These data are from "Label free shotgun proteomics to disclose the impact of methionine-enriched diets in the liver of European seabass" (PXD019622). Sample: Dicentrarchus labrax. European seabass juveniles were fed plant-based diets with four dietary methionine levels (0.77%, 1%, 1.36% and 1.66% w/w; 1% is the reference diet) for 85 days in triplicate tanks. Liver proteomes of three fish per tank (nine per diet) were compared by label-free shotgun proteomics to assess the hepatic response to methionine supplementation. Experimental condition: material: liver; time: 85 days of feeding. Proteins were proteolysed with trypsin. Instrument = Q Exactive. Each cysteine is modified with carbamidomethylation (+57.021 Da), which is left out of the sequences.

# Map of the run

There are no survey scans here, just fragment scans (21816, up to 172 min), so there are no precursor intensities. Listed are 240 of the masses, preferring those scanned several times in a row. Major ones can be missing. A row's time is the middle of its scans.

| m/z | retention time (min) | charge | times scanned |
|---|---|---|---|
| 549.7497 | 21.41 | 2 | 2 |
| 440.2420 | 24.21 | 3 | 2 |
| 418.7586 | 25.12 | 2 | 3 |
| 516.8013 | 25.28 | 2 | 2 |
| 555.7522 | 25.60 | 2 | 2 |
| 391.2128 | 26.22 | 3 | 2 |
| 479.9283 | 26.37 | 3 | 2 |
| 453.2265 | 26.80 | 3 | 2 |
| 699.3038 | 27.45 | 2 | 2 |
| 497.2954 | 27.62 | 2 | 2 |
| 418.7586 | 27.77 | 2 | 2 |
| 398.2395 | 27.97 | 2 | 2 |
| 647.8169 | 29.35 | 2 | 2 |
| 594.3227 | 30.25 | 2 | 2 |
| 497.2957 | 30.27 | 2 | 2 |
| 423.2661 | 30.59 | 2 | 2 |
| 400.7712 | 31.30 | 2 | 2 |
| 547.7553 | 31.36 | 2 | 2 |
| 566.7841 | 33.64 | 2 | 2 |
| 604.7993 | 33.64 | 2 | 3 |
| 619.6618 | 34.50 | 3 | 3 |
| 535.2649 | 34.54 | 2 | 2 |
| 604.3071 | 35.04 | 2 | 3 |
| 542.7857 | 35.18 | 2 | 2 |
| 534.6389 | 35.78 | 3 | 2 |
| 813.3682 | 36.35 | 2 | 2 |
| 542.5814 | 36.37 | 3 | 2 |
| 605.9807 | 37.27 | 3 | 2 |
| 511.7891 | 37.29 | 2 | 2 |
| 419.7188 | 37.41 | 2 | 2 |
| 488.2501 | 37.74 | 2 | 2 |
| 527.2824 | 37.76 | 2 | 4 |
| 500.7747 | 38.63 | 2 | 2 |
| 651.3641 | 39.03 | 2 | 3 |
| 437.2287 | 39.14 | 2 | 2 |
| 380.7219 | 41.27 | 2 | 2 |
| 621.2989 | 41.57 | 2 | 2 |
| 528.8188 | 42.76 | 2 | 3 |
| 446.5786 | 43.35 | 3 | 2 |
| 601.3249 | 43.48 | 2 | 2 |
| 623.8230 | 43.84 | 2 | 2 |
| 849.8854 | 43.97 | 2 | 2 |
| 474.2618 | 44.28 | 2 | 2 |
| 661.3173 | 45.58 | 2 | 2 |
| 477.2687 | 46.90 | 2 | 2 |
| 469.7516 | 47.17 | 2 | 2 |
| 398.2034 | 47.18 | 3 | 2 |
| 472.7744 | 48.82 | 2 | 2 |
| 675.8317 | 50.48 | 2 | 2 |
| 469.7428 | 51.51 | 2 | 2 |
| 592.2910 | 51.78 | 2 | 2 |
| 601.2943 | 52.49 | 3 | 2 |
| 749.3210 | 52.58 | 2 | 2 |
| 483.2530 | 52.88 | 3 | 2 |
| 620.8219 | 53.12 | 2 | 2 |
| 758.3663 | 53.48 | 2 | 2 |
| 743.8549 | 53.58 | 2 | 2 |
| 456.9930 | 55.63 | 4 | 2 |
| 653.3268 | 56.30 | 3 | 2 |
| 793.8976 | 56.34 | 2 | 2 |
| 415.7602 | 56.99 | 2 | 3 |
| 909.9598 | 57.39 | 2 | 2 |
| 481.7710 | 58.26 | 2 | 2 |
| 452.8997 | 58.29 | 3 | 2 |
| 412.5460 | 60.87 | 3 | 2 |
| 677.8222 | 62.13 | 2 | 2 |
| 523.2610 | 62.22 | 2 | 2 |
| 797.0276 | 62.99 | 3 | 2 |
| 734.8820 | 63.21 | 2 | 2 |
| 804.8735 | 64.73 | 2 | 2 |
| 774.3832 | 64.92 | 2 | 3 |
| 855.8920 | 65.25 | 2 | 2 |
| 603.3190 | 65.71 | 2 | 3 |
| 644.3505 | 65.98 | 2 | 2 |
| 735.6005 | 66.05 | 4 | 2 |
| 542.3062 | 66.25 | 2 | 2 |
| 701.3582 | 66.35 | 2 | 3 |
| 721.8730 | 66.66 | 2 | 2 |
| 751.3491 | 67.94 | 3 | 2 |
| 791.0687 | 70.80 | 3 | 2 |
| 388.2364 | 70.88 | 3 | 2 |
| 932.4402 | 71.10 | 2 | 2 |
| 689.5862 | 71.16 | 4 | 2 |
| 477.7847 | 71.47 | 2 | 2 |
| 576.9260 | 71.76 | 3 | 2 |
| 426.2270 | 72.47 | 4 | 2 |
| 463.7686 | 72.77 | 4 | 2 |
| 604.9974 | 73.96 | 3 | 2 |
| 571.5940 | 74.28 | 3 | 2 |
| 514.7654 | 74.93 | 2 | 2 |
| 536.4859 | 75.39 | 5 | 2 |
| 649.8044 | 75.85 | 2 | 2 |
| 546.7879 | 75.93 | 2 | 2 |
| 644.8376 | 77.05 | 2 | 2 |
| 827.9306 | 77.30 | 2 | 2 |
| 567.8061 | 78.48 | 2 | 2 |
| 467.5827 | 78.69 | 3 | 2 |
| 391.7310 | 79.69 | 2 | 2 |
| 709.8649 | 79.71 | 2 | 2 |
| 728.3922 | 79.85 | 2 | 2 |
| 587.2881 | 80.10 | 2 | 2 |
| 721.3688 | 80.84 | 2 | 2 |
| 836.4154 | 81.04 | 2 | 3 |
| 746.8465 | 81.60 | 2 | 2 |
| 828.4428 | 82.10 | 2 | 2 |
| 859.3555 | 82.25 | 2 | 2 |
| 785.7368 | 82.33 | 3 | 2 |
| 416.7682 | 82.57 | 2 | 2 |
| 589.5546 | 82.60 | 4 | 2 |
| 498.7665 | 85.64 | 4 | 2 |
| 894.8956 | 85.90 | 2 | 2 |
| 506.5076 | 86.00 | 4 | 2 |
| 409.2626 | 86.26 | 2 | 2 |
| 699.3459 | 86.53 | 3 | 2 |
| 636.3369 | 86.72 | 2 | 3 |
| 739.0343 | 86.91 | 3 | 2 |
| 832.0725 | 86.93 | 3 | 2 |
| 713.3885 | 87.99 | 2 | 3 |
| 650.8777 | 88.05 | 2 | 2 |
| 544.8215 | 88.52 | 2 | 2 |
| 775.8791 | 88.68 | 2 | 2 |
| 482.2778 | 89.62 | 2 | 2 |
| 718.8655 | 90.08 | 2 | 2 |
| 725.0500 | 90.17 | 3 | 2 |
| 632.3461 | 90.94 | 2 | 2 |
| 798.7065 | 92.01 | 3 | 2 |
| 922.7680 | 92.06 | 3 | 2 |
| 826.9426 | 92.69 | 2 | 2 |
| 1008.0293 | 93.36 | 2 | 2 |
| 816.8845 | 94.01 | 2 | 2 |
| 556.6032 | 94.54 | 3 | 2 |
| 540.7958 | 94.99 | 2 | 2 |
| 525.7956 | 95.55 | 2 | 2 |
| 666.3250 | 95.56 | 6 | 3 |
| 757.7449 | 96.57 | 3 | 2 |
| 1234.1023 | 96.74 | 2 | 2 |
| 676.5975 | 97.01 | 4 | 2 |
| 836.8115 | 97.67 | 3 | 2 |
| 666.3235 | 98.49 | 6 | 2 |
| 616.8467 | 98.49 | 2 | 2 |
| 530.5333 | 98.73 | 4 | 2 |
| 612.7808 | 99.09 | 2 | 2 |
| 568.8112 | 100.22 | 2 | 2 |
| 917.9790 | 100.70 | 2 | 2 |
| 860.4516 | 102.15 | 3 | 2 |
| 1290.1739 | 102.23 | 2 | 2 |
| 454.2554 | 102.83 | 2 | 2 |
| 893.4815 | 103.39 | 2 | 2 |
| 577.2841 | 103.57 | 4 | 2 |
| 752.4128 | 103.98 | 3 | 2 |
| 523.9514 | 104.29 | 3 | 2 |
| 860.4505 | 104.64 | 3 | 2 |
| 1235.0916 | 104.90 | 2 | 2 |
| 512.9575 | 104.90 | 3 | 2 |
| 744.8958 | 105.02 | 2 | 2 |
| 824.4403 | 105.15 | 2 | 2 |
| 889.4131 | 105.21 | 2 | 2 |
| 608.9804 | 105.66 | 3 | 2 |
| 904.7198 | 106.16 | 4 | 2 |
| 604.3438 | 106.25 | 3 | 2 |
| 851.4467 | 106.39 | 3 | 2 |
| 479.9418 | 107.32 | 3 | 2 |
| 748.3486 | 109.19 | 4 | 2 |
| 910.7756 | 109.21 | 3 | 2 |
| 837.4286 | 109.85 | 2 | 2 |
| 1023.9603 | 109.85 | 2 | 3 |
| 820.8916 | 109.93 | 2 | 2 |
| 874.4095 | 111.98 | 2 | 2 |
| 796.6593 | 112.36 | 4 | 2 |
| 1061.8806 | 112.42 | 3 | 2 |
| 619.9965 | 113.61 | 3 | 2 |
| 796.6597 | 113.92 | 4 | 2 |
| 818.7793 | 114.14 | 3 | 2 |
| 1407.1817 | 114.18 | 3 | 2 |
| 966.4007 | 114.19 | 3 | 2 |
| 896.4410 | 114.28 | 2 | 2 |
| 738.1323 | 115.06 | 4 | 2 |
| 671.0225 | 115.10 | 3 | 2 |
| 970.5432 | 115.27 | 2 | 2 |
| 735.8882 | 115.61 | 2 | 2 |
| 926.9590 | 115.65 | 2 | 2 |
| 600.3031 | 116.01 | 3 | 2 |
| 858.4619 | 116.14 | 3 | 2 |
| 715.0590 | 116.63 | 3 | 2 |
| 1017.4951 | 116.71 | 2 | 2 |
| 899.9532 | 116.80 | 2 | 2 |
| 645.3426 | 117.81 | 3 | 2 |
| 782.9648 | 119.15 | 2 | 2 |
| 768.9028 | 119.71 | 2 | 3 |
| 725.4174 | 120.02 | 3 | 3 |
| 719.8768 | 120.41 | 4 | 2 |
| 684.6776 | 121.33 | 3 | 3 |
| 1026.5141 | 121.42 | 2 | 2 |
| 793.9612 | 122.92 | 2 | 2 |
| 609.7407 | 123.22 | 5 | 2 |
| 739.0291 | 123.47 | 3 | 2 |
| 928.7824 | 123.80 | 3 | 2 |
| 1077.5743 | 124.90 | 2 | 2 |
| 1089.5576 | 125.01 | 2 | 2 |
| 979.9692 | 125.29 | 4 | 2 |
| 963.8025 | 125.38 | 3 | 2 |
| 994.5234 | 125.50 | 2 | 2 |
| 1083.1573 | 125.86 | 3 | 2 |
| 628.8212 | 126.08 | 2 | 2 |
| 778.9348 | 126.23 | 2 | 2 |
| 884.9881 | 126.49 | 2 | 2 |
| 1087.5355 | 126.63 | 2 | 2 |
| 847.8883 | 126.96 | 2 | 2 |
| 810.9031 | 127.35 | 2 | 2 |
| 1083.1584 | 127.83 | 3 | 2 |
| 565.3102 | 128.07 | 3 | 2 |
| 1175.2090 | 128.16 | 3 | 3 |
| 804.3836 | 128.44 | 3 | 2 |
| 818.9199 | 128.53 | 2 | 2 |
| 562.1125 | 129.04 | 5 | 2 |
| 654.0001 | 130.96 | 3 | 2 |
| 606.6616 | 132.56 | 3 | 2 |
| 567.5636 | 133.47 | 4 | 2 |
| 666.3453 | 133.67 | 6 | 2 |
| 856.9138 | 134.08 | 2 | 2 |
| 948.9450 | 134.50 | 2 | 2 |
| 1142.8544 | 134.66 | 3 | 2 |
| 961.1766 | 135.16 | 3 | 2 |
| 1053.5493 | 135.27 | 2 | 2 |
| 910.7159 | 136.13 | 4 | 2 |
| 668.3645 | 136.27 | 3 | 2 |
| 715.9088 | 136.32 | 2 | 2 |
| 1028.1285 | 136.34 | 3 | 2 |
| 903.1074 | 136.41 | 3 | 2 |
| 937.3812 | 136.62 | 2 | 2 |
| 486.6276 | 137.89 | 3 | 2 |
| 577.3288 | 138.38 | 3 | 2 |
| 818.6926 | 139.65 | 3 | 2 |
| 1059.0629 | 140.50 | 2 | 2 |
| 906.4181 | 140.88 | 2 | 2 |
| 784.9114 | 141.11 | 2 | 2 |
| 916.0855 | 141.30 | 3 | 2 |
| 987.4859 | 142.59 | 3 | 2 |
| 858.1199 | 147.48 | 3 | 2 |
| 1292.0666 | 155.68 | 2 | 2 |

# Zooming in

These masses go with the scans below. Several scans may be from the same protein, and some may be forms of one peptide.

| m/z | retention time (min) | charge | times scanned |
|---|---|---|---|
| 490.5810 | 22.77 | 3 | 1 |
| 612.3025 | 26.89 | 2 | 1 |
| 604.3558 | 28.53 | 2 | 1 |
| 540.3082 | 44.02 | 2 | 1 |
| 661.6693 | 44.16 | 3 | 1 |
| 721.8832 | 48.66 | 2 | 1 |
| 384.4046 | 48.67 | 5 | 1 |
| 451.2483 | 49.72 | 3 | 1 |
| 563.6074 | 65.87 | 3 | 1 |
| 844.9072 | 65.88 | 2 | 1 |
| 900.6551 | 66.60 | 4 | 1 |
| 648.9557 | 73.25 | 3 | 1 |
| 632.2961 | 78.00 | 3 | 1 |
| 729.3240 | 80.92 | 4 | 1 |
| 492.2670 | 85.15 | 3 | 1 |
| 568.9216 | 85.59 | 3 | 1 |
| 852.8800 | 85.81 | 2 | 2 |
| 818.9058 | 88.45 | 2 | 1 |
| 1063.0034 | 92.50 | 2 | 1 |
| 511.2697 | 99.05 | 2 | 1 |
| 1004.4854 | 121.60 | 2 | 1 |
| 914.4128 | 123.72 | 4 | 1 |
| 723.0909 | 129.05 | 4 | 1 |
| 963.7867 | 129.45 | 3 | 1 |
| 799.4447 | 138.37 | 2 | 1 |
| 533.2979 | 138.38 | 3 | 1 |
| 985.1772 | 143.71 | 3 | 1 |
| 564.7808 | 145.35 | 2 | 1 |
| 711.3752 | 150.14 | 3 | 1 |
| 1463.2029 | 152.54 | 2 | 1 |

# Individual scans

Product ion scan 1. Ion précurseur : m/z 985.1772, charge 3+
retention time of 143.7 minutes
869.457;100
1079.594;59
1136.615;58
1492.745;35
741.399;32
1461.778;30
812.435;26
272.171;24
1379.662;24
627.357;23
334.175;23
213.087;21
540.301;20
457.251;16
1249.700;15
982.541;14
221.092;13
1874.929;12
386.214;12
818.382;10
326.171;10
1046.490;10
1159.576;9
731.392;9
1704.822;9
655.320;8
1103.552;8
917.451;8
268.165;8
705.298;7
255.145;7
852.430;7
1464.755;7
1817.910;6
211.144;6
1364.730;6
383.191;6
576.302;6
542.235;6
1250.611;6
Ion assignments: 272.171 (y2), 386.214 (y3), 457.251 (y4), 627.357 (y6), 741.399 (y7), 812.435 (y8), 869.457 (y9), 982.541 (y10), 1079.594 (y11), 540.301 (y11^2), 1136.615 (y12), 1249.700 (y13), 1364.730 (y14), 1461.778 (y15), 731.392 (y15^2), 221.092 (b2), 334.175 (b3), 576.302 (b5), 1103.552 (b10), 1250.611 (b11), 1379.662 (b12), 1492.745 (b13), 1704.822 (b15), 1817.910 (b16), 1874.929 (b17), 255.145 (y2-NH3), 852.430 (y9-NH3), 1464.755 (a13), 211.144 (int. LP), 213.087 (int. PD), 268.165 (int. LGP), 326.171 (int. LPD), 383.191 (int. PDLG)
Best candidate: GYILEVYGAHFELPDLGPIGANGLANPR, 99%
Source protein: Homogentisate 1,2-dioxygenase (HGD, E6ZIJ5)

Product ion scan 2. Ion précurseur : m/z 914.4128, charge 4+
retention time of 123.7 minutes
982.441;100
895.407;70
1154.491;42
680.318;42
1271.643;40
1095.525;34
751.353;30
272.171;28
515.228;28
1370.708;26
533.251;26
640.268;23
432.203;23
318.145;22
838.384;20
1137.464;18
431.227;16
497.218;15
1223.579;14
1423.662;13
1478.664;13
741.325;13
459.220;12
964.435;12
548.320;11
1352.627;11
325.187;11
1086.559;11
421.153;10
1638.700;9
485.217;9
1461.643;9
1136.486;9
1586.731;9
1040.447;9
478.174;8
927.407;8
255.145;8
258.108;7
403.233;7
Ion assignments: 272.171 (y2), 432.203 (y3), 533.251 (y4), 680.318 (y5), 751.353 (y6), 838.384 (y7), 895.407 (y8), 982.441 (y9), 1095.525 (y10), 1223.579 (y11), 1352.627 (y12), 1423.662 (y13), 1586.731 (y14), 515.228 (b5), 741.325 (b7), 1040.447 (b10), 1154.491 (b11), 1478.664 (b14), 1638.700 (b15), 255.145 (y2-NH3), 964.435 (y9-H2O), 497.218 (b5-H2O), 1136.486 (b11-H2O), 1137.464 (b11-NH3), 1461.643 (b14-NH3), 258.108 (int. EQ), 318.145 (int. PYG), 325.187 (int. PQV), 421.153 (int. CPY), 431.227 (int. PYGL), 478.174 (int. CPYG), 485.217 (int. PQVC), 640.268 (int. PEGQNN)
Best candidate: CPGSLPEGQNNPQVCPYGLYAEQLSGSAFTCPR, 99%
Source protein: Homogentisate 1,2-dioxygenase (HGD, E6ZIJ5)

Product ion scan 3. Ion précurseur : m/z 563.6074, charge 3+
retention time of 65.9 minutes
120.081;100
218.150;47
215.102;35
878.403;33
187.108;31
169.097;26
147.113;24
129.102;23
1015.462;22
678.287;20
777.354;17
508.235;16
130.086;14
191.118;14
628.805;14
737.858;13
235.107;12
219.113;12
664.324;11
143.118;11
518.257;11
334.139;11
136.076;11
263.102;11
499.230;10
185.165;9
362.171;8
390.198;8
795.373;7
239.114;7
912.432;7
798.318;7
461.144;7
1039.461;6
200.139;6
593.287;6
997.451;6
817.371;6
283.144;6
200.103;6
Ion assignments: 147.113 (y1), 218.150 (y2), 390.198 (y4), 518.257 (y6), 678.287 (y7), 777.354 (y8), 878.403 (y9), 1015.462 (y10), 508.235 (y10^2), 593.287 (y12^2), 628.805 (y13^2), 664.324 (y14^2), 737.858 (y15^2), 795.373 (y16^2), 215.102 (b2), 362.171 (b3), 129.102 (y1-H2O), 130.086 (y1-NH3), 200.139 (y2-H2O), 997.451 (y10-H2O), 499.230 (y10-H2O^2), 187.108 (a2), 191.118 (int. FA-CO), 200.103 (int. AAG), 219.113 (int. FA), 235.107 (int. DF-CO), 239.114 (int. HT), 263.102 (int. DF), 334.139 (int. DFA), 120.081 (immonium F)
Best candidate: VDFAAGLHTVCGAGDAK, 99%
Source protein: Homogentisate 1,2-dioxygenase (HGD, E6ZIJ5)

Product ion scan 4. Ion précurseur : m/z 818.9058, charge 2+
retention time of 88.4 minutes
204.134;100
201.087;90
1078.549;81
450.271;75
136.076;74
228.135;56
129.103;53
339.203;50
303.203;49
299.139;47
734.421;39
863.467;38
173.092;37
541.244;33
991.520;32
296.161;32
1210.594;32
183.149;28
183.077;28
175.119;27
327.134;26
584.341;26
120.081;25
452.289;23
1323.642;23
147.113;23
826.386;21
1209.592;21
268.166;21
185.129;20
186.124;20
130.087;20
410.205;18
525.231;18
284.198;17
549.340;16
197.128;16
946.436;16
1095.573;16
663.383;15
Ion assignments: 147.113 (y1), 204.134 (y2), 303.203 (y3), 450.271 (y4), 549.340 (y5), 663.383 (y6), 734.421 (y7), 863.467 (y8), 991.520 (y9), 1078.549 (y10), 1209.592 (y11), 1323.642 (y12), 201.087 (b2), 129.103 (y1-H2O), 130.087 (y1-NH3), 186.124 (y2-H2O), 183.077 (b2-H2O), 296.161 (b3-H2O), 410.205 (b4-H2O), 541.244 (b5-H2O), 173.092 (a2), 185.129 (int. AI), 228.135 (int. IN), 120.081 (immonium F), 1210.594 (y11+i)
Best candidate: EAINMSQEANVFVGK, 99%
Source protein: Phosphoacetylglucosamine mutase (pgm3, A0A8C4ELL2)

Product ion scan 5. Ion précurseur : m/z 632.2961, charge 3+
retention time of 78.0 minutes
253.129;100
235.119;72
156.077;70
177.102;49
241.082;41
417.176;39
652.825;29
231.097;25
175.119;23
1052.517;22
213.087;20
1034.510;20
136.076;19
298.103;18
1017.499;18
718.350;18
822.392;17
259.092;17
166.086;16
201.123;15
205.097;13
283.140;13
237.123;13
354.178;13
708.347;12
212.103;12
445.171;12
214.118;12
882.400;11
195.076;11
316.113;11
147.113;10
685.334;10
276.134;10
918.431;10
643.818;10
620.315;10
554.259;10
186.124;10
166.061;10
Ion assignments: 156.077 (y1), 253.129 (y2), 354.178 (y3), 685.334 (y6), 822.392 (y7), 652.825 (y13^2), 259.092 (b2), 316.113 (b3), 235.119 (y2-H2O), 643.818 (y13-H2O^2), 708.347 (y14-NH3^2), 241.082 (b2-H2O), 298.103 (b3-H2O), 445.171 (b4-H2O), 231.097 (a2), 177.102 (int. GF-CO), 201.123 (int. SL), 205.097 (int. GF), 212.103 (int. PGG), 276.134 (int. FQ), 283.140 (int. QPG)
Best candidate: EEGFQPGGASLHSIMTPH, 90%
Source protein: Homogentisate 1,2-dioxygenase (HGD, E6ZIJ5)

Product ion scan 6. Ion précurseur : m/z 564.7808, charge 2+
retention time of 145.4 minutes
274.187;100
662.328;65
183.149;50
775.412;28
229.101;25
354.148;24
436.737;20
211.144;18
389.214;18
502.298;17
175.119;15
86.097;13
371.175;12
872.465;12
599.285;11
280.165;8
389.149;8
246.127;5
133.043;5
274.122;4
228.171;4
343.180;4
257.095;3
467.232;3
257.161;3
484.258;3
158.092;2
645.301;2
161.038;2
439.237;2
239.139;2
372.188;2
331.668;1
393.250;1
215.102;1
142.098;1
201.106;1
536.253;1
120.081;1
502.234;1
Ion assignments: no assignments
Best candidate: unknown

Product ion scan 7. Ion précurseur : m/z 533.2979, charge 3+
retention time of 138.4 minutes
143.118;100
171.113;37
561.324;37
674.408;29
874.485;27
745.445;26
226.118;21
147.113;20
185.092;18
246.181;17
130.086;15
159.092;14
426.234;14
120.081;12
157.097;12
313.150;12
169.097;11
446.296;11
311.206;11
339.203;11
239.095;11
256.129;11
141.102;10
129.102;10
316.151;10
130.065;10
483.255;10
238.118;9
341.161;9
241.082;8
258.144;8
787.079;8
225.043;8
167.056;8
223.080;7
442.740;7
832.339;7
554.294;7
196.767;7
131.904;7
Ion assignments: 147.113 (y1), 246.181 (y2), 446.296 (y4), 561.324 (y5), 674.408 (y6), 745.445 (y7), 874.485 (y8), 171.113 (b2), 258.144 (b3), 426.234 (b5), 483.255 (b6), 129.102 (y1-H2O), 130.086 (y1-NH3), 143.118 (a2), 141.102 (int. PA-CO), 157.097 (int. SP-CO), 169.097 (int. PA), 185.092 (int. SP), 226.118 (int. PAG), 238.118 (int. SPA-H2O), 256.129 (int. SPA), 313.150 (int. SPAG), 316.151 (int. IDS), 339.203 (int. PAGL)
Best candidate: AVSPAGLQEAIDSLVK, 99%
Source protein: Phosphoacetylglucosamine mutase (pgm3, A0A8C4ELL2)

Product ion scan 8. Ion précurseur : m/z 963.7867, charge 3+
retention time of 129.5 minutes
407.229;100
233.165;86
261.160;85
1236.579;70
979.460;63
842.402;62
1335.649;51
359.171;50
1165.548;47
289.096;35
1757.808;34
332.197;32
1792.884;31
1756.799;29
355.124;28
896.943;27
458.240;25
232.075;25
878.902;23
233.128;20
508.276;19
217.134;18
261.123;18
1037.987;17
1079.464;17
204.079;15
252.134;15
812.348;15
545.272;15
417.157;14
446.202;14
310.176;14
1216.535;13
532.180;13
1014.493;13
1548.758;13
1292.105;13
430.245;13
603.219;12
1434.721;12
Ion assignments: 310.176 (y2), 407.229 (y3), 508.276 (y4), 842.402 (y7), 979.460 (y8), 1165.548 (y9), 1236.579 (y10), 1335.649 (y11), 1434.721 (y12), 1548.758 (y13), 1792.884 (y15), 896.943 (y15^2), 261.160 (b2), 332.197 (b3), 1079.464 (b9-H2O), 233.165 (a2), 204.079 (int. AC-CO), 232.075 (int. AC), 233.128 (int. PY-CO), 261.123 (int. PY), 289.096 (int. CQ), 359.171 (int. PFN), 417.157 (int. CQQ), 446.202 (int. SPFN), 458.240 (int. PFNV), 532.180 (int. CQQD)
Best candidate: LFACQQDFSPFNVVAWHGNYTPYK, 99%
Source protein: Homogentisate 1,2-dioxygenase (HGD, E6ZIJ5)

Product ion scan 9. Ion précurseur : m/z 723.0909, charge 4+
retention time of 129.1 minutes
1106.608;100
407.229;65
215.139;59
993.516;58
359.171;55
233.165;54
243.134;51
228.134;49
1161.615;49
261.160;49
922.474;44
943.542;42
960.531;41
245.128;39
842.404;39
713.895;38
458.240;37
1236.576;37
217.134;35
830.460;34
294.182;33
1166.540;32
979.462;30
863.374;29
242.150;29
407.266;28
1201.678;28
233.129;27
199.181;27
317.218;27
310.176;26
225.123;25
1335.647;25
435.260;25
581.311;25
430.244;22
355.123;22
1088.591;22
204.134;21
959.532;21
The same neutral mass as scan 8, at another charge and at about the same time. The peaks in common include that scan's b2, y2, y3, y7, y8, y10 and y11.
Ion assignments: 310.176 (y2), 407.229 (y3), 842.404 (y7), 979.462 (y8), 1236.576 (y10), 1335.647 (y11), 261.160 (b2), 863.374 (b7), 233.165 (a2), 359.171 (int. PFN), 458.240 (int. PFNV)
Best candidate: LFACQQDFSPFNVVAWHGNYTPYK, 90%
Source protein: Homogentisate 1,2-dioxygenase (HGD, E6ZIJ5)

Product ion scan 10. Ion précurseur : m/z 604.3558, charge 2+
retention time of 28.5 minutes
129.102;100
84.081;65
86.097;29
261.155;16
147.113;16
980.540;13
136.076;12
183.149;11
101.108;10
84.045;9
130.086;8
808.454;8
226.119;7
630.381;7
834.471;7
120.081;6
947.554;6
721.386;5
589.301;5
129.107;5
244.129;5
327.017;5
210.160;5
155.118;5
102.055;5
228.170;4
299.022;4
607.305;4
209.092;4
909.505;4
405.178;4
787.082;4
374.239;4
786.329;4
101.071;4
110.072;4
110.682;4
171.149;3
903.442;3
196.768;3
Ion assignments: 147.113 (y1), 261.155 (y2), 374.239 (y3), 808.454 (y7), 909.505 (y8), 980.540 (y9), 228.170 (b2), 721.386 (b7), 834.471 (b8), 947.554 (b9), 129.102 (y1-H2O), 130.086 (y1-NH3), 244.129 (y2-NH3), 210.160 (b2-H2O), 101.108 (a1), 84.081 (immonium K-NH3), 86.097 (immonium L/I), 136.076 (immonium Y)
Best candidate: KVATGYTIINK, 99%
Source protein: Homogentisate 1,2-dioxygenase (HGD, E6ZIJ5)

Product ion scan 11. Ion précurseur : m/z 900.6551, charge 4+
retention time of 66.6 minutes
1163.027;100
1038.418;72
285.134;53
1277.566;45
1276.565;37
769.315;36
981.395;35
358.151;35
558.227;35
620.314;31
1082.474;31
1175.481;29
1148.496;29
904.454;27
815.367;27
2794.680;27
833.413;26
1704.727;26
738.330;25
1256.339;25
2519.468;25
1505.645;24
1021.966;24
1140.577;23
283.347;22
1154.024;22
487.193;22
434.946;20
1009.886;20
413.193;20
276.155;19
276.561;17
Ion assignments: 276.155 (y2), 769.315 (y6), 981.395 (y8), 1038.418 (y9), 1175.481 (y10), 1704.727 (y15), 358.151 (b3), 487.193 (b4), 558.227 (b5), 815.367 (b7), 1148.496 (b10), 1276.565 (b11), 1154.024 (y22-NH3^2), 1277.566 (b11+i)
Best candidate: GHYEAKEEGFQPGGASLHSIMTPHGPDGECFEK, 90%
Source protein: Homogentisate 1,2-dioxygenase (HGD, E6ZIJ5)

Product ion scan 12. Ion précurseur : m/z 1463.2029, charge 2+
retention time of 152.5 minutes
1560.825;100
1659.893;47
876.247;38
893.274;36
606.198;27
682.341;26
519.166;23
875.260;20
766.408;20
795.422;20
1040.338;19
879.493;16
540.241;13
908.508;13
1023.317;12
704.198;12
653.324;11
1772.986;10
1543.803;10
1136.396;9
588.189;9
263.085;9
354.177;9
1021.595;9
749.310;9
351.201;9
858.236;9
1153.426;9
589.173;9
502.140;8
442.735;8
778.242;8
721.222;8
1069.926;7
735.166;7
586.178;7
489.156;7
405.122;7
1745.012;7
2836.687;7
Ion assignments: 351.201 (y3), 682.341 (y6), 795.422 (y7), 908.508 (y8), 1021.595 (y9), 1560.825 (y14), 1659.893 (y15), 1772.986 (y16), 405.122 (b3), 519.166 (b4), 606.198 (b5), 721.222 (b6), 778.242 (b7), 893.274 (b8), 1040.338 (b9), 1153.426 (b10), 1543.803 (y14-NH3), 502.140 (b4-NH3), 588.189 (b5-H2O), 589.173 (b5-NH3), 704.198 (b6-NH3), 875.260 (b8-H2O), 876.247 (b8-NH3), 1023.317 (b9-NH3), 1136.396 (b10-NH3), 354.177 (int. PQQ), 540.241 (int. PQQGE), 653.324 (int. PQQGEI)
Best candidate: CFN(-nh3)NSDGDFLIVPQQGEILITTEFGK, 60%; else CFNN(-nh3)SDGDFLIVPQQGEILITTEFGK, 15%
Source protein: Homogentisate 1,2-dioxygenase (HGD, E6ZIJ5), if the peptide is right

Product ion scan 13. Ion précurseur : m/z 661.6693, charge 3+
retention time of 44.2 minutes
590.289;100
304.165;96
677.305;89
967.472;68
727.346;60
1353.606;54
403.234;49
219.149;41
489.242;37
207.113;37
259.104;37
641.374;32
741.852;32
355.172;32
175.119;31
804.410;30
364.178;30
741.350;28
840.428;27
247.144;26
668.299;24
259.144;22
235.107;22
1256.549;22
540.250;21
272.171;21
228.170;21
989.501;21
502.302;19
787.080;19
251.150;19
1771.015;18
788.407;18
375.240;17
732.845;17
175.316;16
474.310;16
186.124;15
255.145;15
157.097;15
Ion assignments: 175.119 (y1), 489.242 (y4), 590.289 (y5), 727.346 (y6), 364.178 (y6^2), 840.428 (y7), 1256.549 (y11), 1353.606 (y12), 677.305 (y12^2), 741.350 (y13^2), 157.097 (b2), 304.165 (b3), 403.234 (b4), 502.302 (b5), 355.172 (y6-H2O^2), 668.299 (y12-H2O^2), 732.845 (y13-NH3^2), 375.240 (a4), 474.310 (a5), 219.149 (int. VF-CO), 228.170 (int. VK), 247.144 (int. VF), 251.150 (int. IH), 741.852 (y13^2+i)
Best candidate: GVFVVKPGDEDIHTANER, 98%
Source protein: Argininosuccinate lyase (A0A8C4GDS4)

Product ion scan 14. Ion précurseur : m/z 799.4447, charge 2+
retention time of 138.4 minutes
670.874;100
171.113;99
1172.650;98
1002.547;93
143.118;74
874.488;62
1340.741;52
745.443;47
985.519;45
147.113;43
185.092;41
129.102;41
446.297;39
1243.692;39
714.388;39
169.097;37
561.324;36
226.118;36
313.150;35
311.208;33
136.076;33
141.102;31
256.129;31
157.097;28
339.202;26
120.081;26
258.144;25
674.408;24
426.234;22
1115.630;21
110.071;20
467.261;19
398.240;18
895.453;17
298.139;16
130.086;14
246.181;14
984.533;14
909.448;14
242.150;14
Same neutral mass as scan 7, in a different charge state and at about the same time. Recurring here: scan 7's b5, y1, y2, y4, y5, y6, y7 and y8.
Ion assignments: 147.113 (y1), 246.181 (y2), 446.297 (y4), 561.324 (y5), 674.408 (y6), 745.443 (y7), 874.488 (y8), 1002.547 (y9), 1115.630 (y10), 1172.650 (y11), 1243.692 (y12), 1340.741 (y13), 670.874 (y13^2), 714.388 (y14^2), 171.113 (b2), 258.144 (b3), 426.234 (b5), 129.102 (y1-H2O), 130.086 (y1-NH3), 984.533 (y9-H2O), 985.519 (y9-NH3), 143.118 (a2), 398.240 (a5), 141.102 (int. PA-CO), 157.097 (int. SP-CO), 169.097 (int. PA), 185.092 (int. SP), 226.118 (int. PAG), 242.150 (int. LQ), 256.129 (int. SPA), 313.150 (int. SPAG), 339.202 (int. PAGL), 467.261 (int. PAGLQ)
Best candidate: AVSPAGLQEAIDSLVK, 99%
Source protein: Phosphoacetylglucosamine mutase (pgm3, A0A8C4ELL2)

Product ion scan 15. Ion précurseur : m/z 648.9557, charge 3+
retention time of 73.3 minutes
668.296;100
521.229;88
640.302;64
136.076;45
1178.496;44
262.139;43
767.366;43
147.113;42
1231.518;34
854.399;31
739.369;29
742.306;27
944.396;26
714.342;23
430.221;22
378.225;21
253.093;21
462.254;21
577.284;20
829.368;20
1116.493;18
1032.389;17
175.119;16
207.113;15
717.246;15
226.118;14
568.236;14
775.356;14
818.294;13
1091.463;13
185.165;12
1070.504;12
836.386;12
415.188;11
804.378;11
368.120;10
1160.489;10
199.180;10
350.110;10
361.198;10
Ion assignments: 147.113 (y1), 262.139 (y2), 462.254 (y4), 577.284 (y5), 714.342 (y6), 829.368 (y7), 415.188 (y7^2), 944.396 (y8), 1091.463 (y9), 1178.496 (y10), 361.198 (b3), 521.229 (b4), 668.296 (b5), 767.366 (b6), 854.399 (b7), 1116.493 (b9), 1231.518 (b10), 742.306 (b12^2), 1160.489 (y10-H2O), 836.386 (b7-H2O), 640.302 (a5), 739.369 (a6), 253.093 (int. DH), 368.120 (int. DDH)
Best candidate: RGFCFVSFDDHDTVDK, 99%
Source protein: Heterogeneous nuclear ribonucleoprotein A3 (hnrnpa3, A0A8C4DTD7)

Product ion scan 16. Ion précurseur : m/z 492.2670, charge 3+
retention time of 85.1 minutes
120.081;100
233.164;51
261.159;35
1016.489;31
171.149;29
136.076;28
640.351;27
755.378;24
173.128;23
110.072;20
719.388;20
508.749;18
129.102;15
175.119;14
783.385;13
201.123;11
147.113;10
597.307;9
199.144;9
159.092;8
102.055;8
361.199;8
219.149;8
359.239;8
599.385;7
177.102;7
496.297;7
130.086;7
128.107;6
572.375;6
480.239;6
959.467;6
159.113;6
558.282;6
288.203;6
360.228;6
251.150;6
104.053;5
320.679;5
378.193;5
Ion assignments: 175.119 (y1), 288.203 (y2), 359.239 (y3), 496.297 (y4), 640.351 (y6), 320.679 (y6^2), 755.378 (y7), 378.193 (y7^2), 959.467 (y9), 480.239 (y9^2), 1016.489 (y10), 508.749 (y10^2), 558.282 (y11^2), 261.159 (b2), 360.228 (b3), 233.164 (a2), 171.149 (int. VV-CO), 199.144 (int. VV), 110.072 (immonium H), 120.081 (immonium F)
Best candidate: LFVVGGFDGSHALR, 99%
Source protein: Influenza virus NS1A binding protein a (ivns1abpa, A0A8C4IV89)

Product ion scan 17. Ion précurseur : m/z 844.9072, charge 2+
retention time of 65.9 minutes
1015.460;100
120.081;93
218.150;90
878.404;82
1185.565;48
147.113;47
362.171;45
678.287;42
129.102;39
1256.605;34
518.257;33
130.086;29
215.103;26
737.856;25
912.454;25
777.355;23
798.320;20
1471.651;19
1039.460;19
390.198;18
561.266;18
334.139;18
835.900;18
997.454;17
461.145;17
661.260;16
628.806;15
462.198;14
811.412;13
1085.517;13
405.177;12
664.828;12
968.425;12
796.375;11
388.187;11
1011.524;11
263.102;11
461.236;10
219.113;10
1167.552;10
Same neutral mass as scan 3, at another charge and at about the same time. The peaks in common include scan 3's y4, y6, y7, y8, y9, y10, y13^2 and y15^2.
Ion assignments: 147.113 (y1), 218.150 (y2), 390.198 (y4), 461.236 (y5), 518.257 (y6), 678.287 (y7), 777.355 (y8), 878.404 (y9), 1015.460 (y10), 1185.565 (y12), 1256.605 (y13), 628.806 (y13^2), 737.856 (y15^2), 215.103 (b2), 362.171 (b3), 561.266 (b6), 811.412 (b8), 912.454 (b9), 1011.524 (b10), 1471.651 (b15), 129.102 (y1-H2O), 130.086 (y1-NH3), 661.260 (y7-NH3), 997.454 (y10-H2O), 1167.552 (y12-H2O), 835.900 (p-H2O^2), 219.113 (int. FA), 263.102 (int. DF), 334.139 (int. DFA), 405.177 (int. DFAA), 120.081 (immonium F)
Best candidate: VDFAAGLHTVCGAGDAK, 99%
Source protein: Homogentisate 1,2-dioxygenase (HGD, E6ZIJ5)

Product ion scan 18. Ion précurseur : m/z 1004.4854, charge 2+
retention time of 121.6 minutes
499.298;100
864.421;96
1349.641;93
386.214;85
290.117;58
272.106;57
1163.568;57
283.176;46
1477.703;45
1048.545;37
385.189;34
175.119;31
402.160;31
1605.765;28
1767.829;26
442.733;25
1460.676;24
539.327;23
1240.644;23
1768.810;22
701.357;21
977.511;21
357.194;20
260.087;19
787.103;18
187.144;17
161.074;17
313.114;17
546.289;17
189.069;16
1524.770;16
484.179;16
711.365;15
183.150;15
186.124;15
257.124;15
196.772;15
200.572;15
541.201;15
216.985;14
Ion assignments: 175.119 (y1), 386.214 (y3), 499.298 (y4), 701.357 (y6), 864.421 (y7), 977.511 (y8), 1048.545 (y9), 1163.568 (y10), 1349.641 (y11), 1477.703 (y12), 1605.765 (y13), 189.069 (b2), 290.117 (b3), 1460.676 (y12-NH3), 272.106 (b3-H2O), 385.189 (b4-H2O), 161.074 (a2), 257.124 (int. QQ)
Best candidate: GMTIQQWDAIYSDLPNR, 99%
Source protein: Phosphoacetylglucosamine mutase (pgm3, A0A8C4ELL2)

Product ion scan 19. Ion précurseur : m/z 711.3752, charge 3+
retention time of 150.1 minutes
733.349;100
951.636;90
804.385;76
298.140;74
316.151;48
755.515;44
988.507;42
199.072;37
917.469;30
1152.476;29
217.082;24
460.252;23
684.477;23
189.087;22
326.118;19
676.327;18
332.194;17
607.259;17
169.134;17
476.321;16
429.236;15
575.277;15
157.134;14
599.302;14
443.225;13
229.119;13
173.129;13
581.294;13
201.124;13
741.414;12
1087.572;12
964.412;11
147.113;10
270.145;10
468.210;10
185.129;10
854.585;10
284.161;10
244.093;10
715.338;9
Ion assignments: 147.113 (y1), 332.194 (y3), 460.252 (y4), 575.277 (y5), 676.327 (y6), 733.349 (y7), 804.385 (y8), 917.469 (y9), 988.507 (y10), 1087.572 (y11), 217.082 (b2), 316.151 (b3), 429.236 (b4), 443.225 (y4-NH3), 715.338 (y7-H2O), 199.072 (b2-H2O), 298.140 (b3-H2O), 599.302 (b6-H2O), 189.087 (a2), 157.134 (int. AL-CO), 173.129 (int. TV-CO), 185.129 (int. AL), 201.124 (int. TV), 229.119 (int. DL), 244.093 (int. DQ)
Best candidate: DTVLSTLSDLVALAGTDQGQK, 99%
Source protein: Apolipoprotein Ba (apoba, A0A8C4DSJ0)

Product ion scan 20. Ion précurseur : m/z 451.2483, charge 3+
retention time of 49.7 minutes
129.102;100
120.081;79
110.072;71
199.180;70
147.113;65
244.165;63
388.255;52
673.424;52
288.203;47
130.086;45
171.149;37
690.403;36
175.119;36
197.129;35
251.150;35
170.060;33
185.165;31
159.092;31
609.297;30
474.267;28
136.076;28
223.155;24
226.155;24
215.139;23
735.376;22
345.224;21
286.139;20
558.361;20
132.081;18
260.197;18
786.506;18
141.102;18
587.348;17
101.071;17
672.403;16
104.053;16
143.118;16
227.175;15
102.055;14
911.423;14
Ion assignments: 147.113 (y1), 260.197 (y2), 388.255 (y4), 558.361 (y6), 672.403 (y7), 251.150 (b2), 609.297 (b6), 129.102 (y1-H2O), 130.086 (y1-NH3), 223.155 (a2), 110.072 (immonium H)
Best candidate: HLSVDGANGIGALK, 99%
Source protein: Phosphoacetylglucosamine mutase (pgm3, A0A8C4ELL2)

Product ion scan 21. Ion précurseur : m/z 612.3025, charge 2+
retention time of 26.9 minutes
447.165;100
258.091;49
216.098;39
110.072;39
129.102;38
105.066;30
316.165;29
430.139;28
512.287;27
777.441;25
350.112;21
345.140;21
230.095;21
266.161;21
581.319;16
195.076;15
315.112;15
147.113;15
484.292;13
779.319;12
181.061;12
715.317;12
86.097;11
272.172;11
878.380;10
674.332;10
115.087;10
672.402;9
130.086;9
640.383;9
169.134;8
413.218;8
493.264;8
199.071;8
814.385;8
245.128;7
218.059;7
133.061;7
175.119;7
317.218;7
Ion assignments: 133.061 (y1), 350.112 (y3), 447.165 (y4), 266.161 (b2), 581.319 (b5), 777.441 (b7), 430.139 (y4-NH3), 315.112 (int. PCG), 316.165 (int. PFA), 413.218 (int. PFAP), 512.287 (int. PFAPV), 110.072 (immonium H)
Best candidate: HKPFAPVPCGN, 99%
Source protein: Homogentisate 1,2-dioxygenase (HGD, E6ZIJ5)

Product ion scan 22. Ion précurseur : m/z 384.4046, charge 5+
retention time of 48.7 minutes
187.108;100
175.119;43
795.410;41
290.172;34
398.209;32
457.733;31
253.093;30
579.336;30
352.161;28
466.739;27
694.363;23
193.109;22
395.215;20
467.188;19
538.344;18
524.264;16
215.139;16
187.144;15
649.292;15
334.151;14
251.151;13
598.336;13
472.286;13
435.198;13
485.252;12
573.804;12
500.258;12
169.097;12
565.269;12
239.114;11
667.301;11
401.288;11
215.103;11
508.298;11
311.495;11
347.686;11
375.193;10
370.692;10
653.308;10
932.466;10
Ion assignments: no assignments
Best candidate: none found

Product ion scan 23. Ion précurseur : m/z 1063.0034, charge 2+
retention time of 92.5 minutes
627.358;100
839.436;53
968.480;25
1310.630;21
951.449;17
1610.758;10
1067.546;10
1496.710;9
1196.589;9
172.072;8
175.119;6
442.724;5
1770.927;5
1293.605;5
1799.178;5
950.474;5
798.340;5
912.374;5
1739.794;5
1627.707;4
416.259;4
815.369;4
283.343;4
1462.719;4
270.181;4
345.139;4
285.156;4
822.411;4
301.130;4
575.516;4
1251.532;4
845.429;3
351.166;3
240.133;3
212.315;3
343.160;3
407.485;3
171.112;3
Ion assignments: 175.119 (y1), 416.259 (y3), 627.358 (y5), 839.436 (y7), 968.480 (y8), 1067.546 (y9), 1196.589 (y10), 1310.630 (y11), 1496.710 (y12), 1610.758 (y13), 1739.794 (y14), 172.072 (b2), 285.156 (b3), 815.369 (b7), 822.411 (y7-NH3), 950.474 (y8-H2O), 951.449 (y8-NH3), 1293.605 (y11-NH3), 798.340 (b7-NH3), 301.130 (int. NW), 343.160 (int. NEV), 345.139 (int. TEN)
Best candidate: GNLTENWNEVEPDPNQLR, 99%
Source protein: Homogentisate 1,2-dioxygenase (HGD, E6ZIJ5)

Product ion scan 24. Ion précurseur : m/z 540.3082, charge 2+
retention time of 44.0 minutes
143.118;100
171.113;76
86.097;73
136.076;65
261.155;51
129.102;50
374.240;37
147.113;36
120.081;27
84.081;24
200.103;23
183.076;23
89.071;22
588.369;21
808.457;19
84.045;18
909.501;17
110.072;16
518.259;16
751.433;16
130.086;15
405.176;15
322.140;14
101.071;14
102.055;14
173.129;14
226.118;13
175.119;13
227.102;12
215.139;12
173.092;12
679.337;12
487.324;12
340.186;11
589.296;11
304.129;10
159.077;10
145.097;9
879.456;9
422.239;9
Relative to scan 10, the neutral mass is about 128.10 Da lighter. Shared peaks include that scan's y1, y2, y3, y7 and y8.
Ion assignments: 147.113 (y1), 261.155 (y2), 374.240 (y3), 487.324 (y4), 588.369 (y5), 751.433 (y6), 808.457 (y7), 909.501 (y8), 171.113 (b2), 129.102 (y1-H2O), 130.086 (y1-NH3), 143.118 (a2), 145.097 (int. AT-CO), 159.077 (int. TG), 173.092 (int. AT), 215.139 (int. TI), 304.129 (int. TGY-H2O), 322.140 (int. TGY), 84.081 (immonium K-NH3), 86.097 (immonium L/I), 136.076 (immonium Y)
Best candidate: VATGYTIINK, 99%
Source protein: Homogentisate 1,2-dioxygenase (HGD, E6ZIJ5)

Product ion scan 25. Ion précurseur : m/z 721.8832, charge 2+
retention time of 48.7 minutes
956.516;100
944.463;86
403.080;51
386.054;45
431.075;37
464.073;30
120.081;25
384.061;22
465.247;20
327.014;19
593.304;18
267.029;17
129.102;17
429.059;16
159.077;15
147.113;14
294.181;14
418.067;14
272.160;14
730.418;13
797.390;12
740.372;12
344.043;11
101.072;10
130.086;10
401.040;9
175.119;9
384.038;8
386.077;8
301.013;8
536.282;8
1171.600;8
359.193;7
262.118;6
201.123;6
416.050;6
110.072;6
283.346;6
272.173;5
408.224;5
Ion assignments: 175.119 (y1), 730.418 (y7), 956.516 (y9), 1171.600 (y11), 159.077 (b2), 272.160 (b3), 359.193 (b4), 101.072 (immonium Q)
Best candidate: SALSQPEGSVQAIR, 90%
Source protein: Aminoacyl-transfer RNA synthetases class-II family profile domain-containing protein (dars2, A0A8C4GG52)

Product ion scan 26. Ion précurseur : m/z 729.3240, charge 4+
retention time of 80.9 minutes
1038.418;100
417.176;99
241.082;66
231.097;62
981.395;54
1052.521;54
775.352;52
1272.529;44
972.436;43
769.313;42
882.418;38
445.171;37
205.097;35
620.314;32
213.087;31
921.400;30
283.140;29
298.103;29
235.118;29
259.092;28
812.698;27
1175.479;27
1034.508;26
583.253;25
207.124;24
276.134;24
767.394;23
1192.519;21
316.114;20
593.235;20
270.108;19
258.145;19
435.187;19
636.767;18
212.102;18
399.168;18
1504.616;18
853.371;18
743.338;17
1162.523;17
Against scan 11, this peptide measures about 685.32 Da lighter. Shared peaks include that scan's y6, y8, y9 and y10.
Ion assignments: 583.253 (y4), 769.313 (y6), 981.395 (y8), 1038.418 (y9), 1175.479 (y10), 1272.529 (y11), 636.767 (y11^2), 1504.616 (y13), 921.400 (y16^2), 1162.523 (y22^2), 775.352 (y22^3), 259.092 (b2), 316.114 (b3), 258.145 (y2-H2O), 241.082 (b2-H2O), 298.103 (b3-H2O), 445.171 (b4-H2O), 231.097 (a2), 205.097 (int. GF), 207.124 (int. PH-CO), 212.102 (int. PGG), 213.087 (int. PD), 235.118 (int. PH), 270.108 (int. GPD), 276.134 (int. FQ), 283.140 (int. QPG)
Best candidate: EEGFQPGGASLHSIMTPHGPDGECFEK, 90%
Source protein: Homogentisate 1,2-dioxygenase (HGD, E6ZIJ5)

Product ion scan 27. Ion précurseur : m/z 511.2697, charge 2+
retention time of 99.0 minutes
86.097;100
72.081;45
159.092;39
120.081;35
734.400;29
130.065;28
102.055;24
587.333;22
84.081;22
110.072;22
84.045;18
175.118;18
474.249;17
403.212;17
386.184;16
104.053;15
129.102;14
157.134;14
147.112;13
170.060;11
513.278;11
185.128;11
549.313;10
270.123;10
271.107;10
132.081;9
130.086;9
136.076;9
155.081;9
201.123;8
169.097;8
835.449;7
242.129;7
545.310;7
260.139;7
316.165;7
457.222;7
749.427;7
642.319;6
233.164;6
Ion assignments: 175.118 (y1), 403.212 (y3), 474.249 (y4), 587.333 (y5), 734.400 (y6), 835.449 (y7), 386.184 (y3-NH3), 457.222 (y4-NH3), 270.123 (b2-H2O), 260.139 (a2), 157.134 (int. IA-CO), 169.097 (int. AP), 185.128 (int. IA), 86.097 (immonium L/I), 104.053 (immonium M), 120.081 (immonium F), 159.092 (immonium W)
Best candidate: WTFIAPMR, 99%
Source protein: Influenza virus NS1A binding protein a (ivns1abpa, A0A8C4IV89)

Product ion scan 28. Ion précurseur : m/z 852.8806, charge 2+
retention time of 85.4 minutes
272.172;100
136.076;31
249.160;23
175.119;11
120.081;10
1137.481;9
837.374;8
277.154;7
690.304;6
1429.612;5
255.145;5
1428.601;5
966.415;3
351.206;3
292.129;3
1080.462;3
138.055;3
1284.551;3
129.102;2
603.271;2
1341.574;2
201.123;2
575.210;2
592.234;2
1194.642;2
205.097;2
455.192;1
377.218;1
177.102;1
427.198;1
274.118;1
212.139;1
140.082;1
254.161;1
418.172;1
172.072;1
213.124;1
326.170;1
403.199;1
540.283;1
Ion assignments: 175.119 (y1), 272.172 (y2), 603.271 (y5), 690.304 (y6), 837.374 (y7), 966.415 (y8), 1080.462 (y9), 1137.481 (y10), 1284.551 (y11), 1341.574 (y12), 1428.601 (y13), 277.154 (b2), 254.161 (y2-H2O), 255.145 (y2-NH3), 403.199 (b4-H2O), 249.160 (a2), 172.072 (int. GN), 177.102 (int. GF-CO), 201.123 (int. LS), 205.097 (int. GF), 274.118 (int. SGF-H2O), 292.129 (int. SGF), 120.081 (immonium F), 136.076 (immonium Y), 1429.612 (y13+i)
Best candidate: YLSGFGNEFSSEDPR, 99%
Source protein: Homogentisate 1,2-dioxygenase (HGD, E6ZIJ5)

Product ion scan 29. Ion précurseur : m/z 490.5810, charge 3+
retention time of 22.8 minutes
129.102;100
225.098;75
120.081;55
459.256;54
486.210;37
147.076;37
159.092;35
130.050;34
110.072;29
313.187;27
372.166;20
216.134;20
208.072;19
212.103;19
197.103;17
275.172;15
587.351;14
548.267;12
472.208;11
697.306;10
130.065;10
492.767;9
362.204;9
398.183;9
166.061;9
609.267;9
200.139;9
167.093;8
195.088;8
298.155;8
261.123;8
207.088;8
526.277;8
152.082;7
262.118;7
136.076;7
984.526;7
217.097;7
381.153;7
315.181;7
Ion assignments: 147.076 (y1), 275.172 (y2), 362.204 (y3), 459.256 (y4), 587.351 (y5), 984.526 (y8), 492.767 (y8^2), 225.098 (b2), 372.166 (b3), 486.210 (b4), 697.306 (b6), 130.050 (y1-NH3), 207.088 (b2-H2O), 197.103 (a2), 212.103 (int. NP), 216.134 (int. SK), 262.118 (int. FN), 313.187 (int. KPS), 315.181 (int. WK), 398.183 (int. PNW), 526.277 (int. PNWK), 110.072 (immonium H), 120.081 (immonium F), 159.092 (immonium W)
Best candidate: SHFNPNWKPSKQ, 99%
Source protein: Homogentisate 1,2-dioxygenase (HGD, E6ZIJ5)

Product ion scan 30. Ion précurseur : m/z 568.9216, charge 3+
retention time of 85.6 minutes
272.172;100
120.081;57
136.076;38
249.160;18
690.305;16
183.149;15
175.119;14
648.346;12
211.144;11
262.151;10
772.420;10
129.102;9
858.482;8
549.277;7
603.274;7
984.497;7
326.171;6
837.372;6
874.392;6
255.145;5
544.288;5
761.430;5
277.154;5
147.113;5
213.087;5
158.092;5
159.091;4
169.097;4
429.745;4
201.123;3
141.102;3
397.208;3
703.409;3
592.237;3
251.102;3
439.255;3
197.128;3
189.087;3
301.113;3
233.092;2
Same neutral mass as scan 28, at another charge and at about the same time. The peaks in common include scan 28's b2, y1, y2, y5, y6 and y7.
Ion assignments: 175.119 (y1), 272.172 (y2), 603.274 (y5), 690.305 (y6), 837.372 (y7), 277.154 (b2), 158.092 (y1-NH3), 255.145 (y2-NH3), 249.160 (a2), 201.123 (int. LS), 213.087 (int. DP), 301.113 (int. GNE), 120.081 (immonium F), 136.076 (immonium Y)
Best candidate: YLSGFGNEFSSEDPR, 90%
Source protein: Homogentisate 1,2-dioxygenase (HGD, E6ZIJ5)

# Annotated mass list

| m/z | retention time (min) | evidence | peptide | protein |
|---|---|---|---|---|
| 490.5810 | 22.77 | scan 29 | SHFNPNWKPSKQ | HGD |
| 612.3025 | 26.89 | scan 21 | HKPFAPVPCGN | HGD |
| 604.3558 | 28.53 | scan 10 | KVATGYTIINK | HGD |
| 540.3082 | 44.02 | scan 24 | VATGYTIINK | HGD |
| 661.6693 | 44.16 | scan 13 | GVFVVKPGDEDIHTANER | Argininosuccinate lyase (A0A8C4GDS4) |
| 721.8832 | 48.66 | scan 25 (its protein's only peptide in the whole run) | SALSQPEGSVQAIR | dars2 (rests on one peptide) |
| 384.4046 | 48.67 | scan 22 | not assigned | - |
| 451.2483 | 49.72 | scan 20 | HLSVDGANGIGALK | pgm3 |
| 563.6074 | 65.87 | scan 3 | VDFAAGLHTVCGAGDAK | HGD |
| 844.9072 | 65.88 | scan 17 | VDFAAGLHTVCGAGDAK | HGD |
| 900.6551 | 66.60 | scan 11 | GHYEAKEEGFQPGGASLHSIMTPHGPDGECFEK | HGD |
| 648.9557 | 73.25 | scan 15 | RGFCFVSFDDHDTVDK | hnrnpa3 |
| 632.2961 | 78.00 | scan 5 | EEGFQPGGASLHSIMTPH | HGD |
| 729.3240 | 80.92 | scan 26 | EEGFQPGGASLHSIMTPHGPDGECFEK | HGD |
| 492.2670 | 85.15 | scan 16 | LFVVGGFDGSHALR | ivns1abpa |
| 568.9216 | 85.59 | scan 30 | YLSGFGNEFSSEDPR | HGD |
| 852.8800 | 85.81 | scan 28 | YLSGFGNEFSSEDPR | HGD |
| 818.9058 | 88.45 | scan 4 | EAINMSQEANVFVGK | pgm3 |
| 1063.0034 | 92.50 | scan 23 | GNLTENWNEVEPDPNQLR | HGD |
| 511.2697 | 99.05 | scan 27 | WTFIAPMR | ivns1abpa |
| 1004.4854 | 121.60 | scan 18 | GMTIQQWDAIYSDLPNR | pgm3 |
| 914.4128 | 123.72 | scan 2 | CPGSLPEGQNNPQVCPYGLYAEQLSGSAFTCPR | HGD |
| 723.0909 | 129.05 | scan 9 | LFACQQDFSPFNVVAWHGNYTPYK | HGD |
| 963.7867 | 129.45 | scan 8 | LFACQQDFSPFNVVAWHGNYTPYK | HGD |
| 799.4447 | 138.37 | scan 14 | AVSPAGLQEAIDSLVK | pgm3 |
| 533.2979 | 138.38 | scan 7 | AVSPAGLQEAIDSLVK | pgm3 |
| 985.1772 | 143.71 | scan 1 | GYILEVYGAHFELPDLGPIGANGLANPR | HGD |
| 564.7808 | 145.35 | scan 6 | not assigned | - |
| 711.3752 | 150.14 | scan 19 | DTVLSTLSDLVALAGTDQGQK | apoba |
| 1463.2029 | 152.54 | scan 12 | CFN(-nh3)NSDGDFLIVPQQGEILITTEFGK (uncertain) | HGD, if the peptide is right |

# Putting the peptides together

- Scans 1, 2, 3, 5, 8, 9, 10, 11, 17, 21, 23, 24, 26, 28, 29 and 30: 13 peptides of Homogentisate 1,2-dioxygenase (HGD, E6ZIJ5). These scans cover residues 6-53, 70-96, 110-126, 198-225, 238-248, 253-276, 348-380 and 432-443 of its 443 residues. Scan 12 may belong here too.
- Scans 4, 7, 14, 18 and 20: 4 peptides of Phosphoacetylglucosamine mutase (pgm3, A0A8C4ELL2). These scans cover residues 139-153, 233-246, 462-478 and 499-514 of its 570 residues.
- Scans 16 and 27: 2 peptides of Influenza virus NS1A binding protein a (ivns1abpa, A0A8C4IV89). These scans cover residues 411-418 and 577-590 of its 661 residues.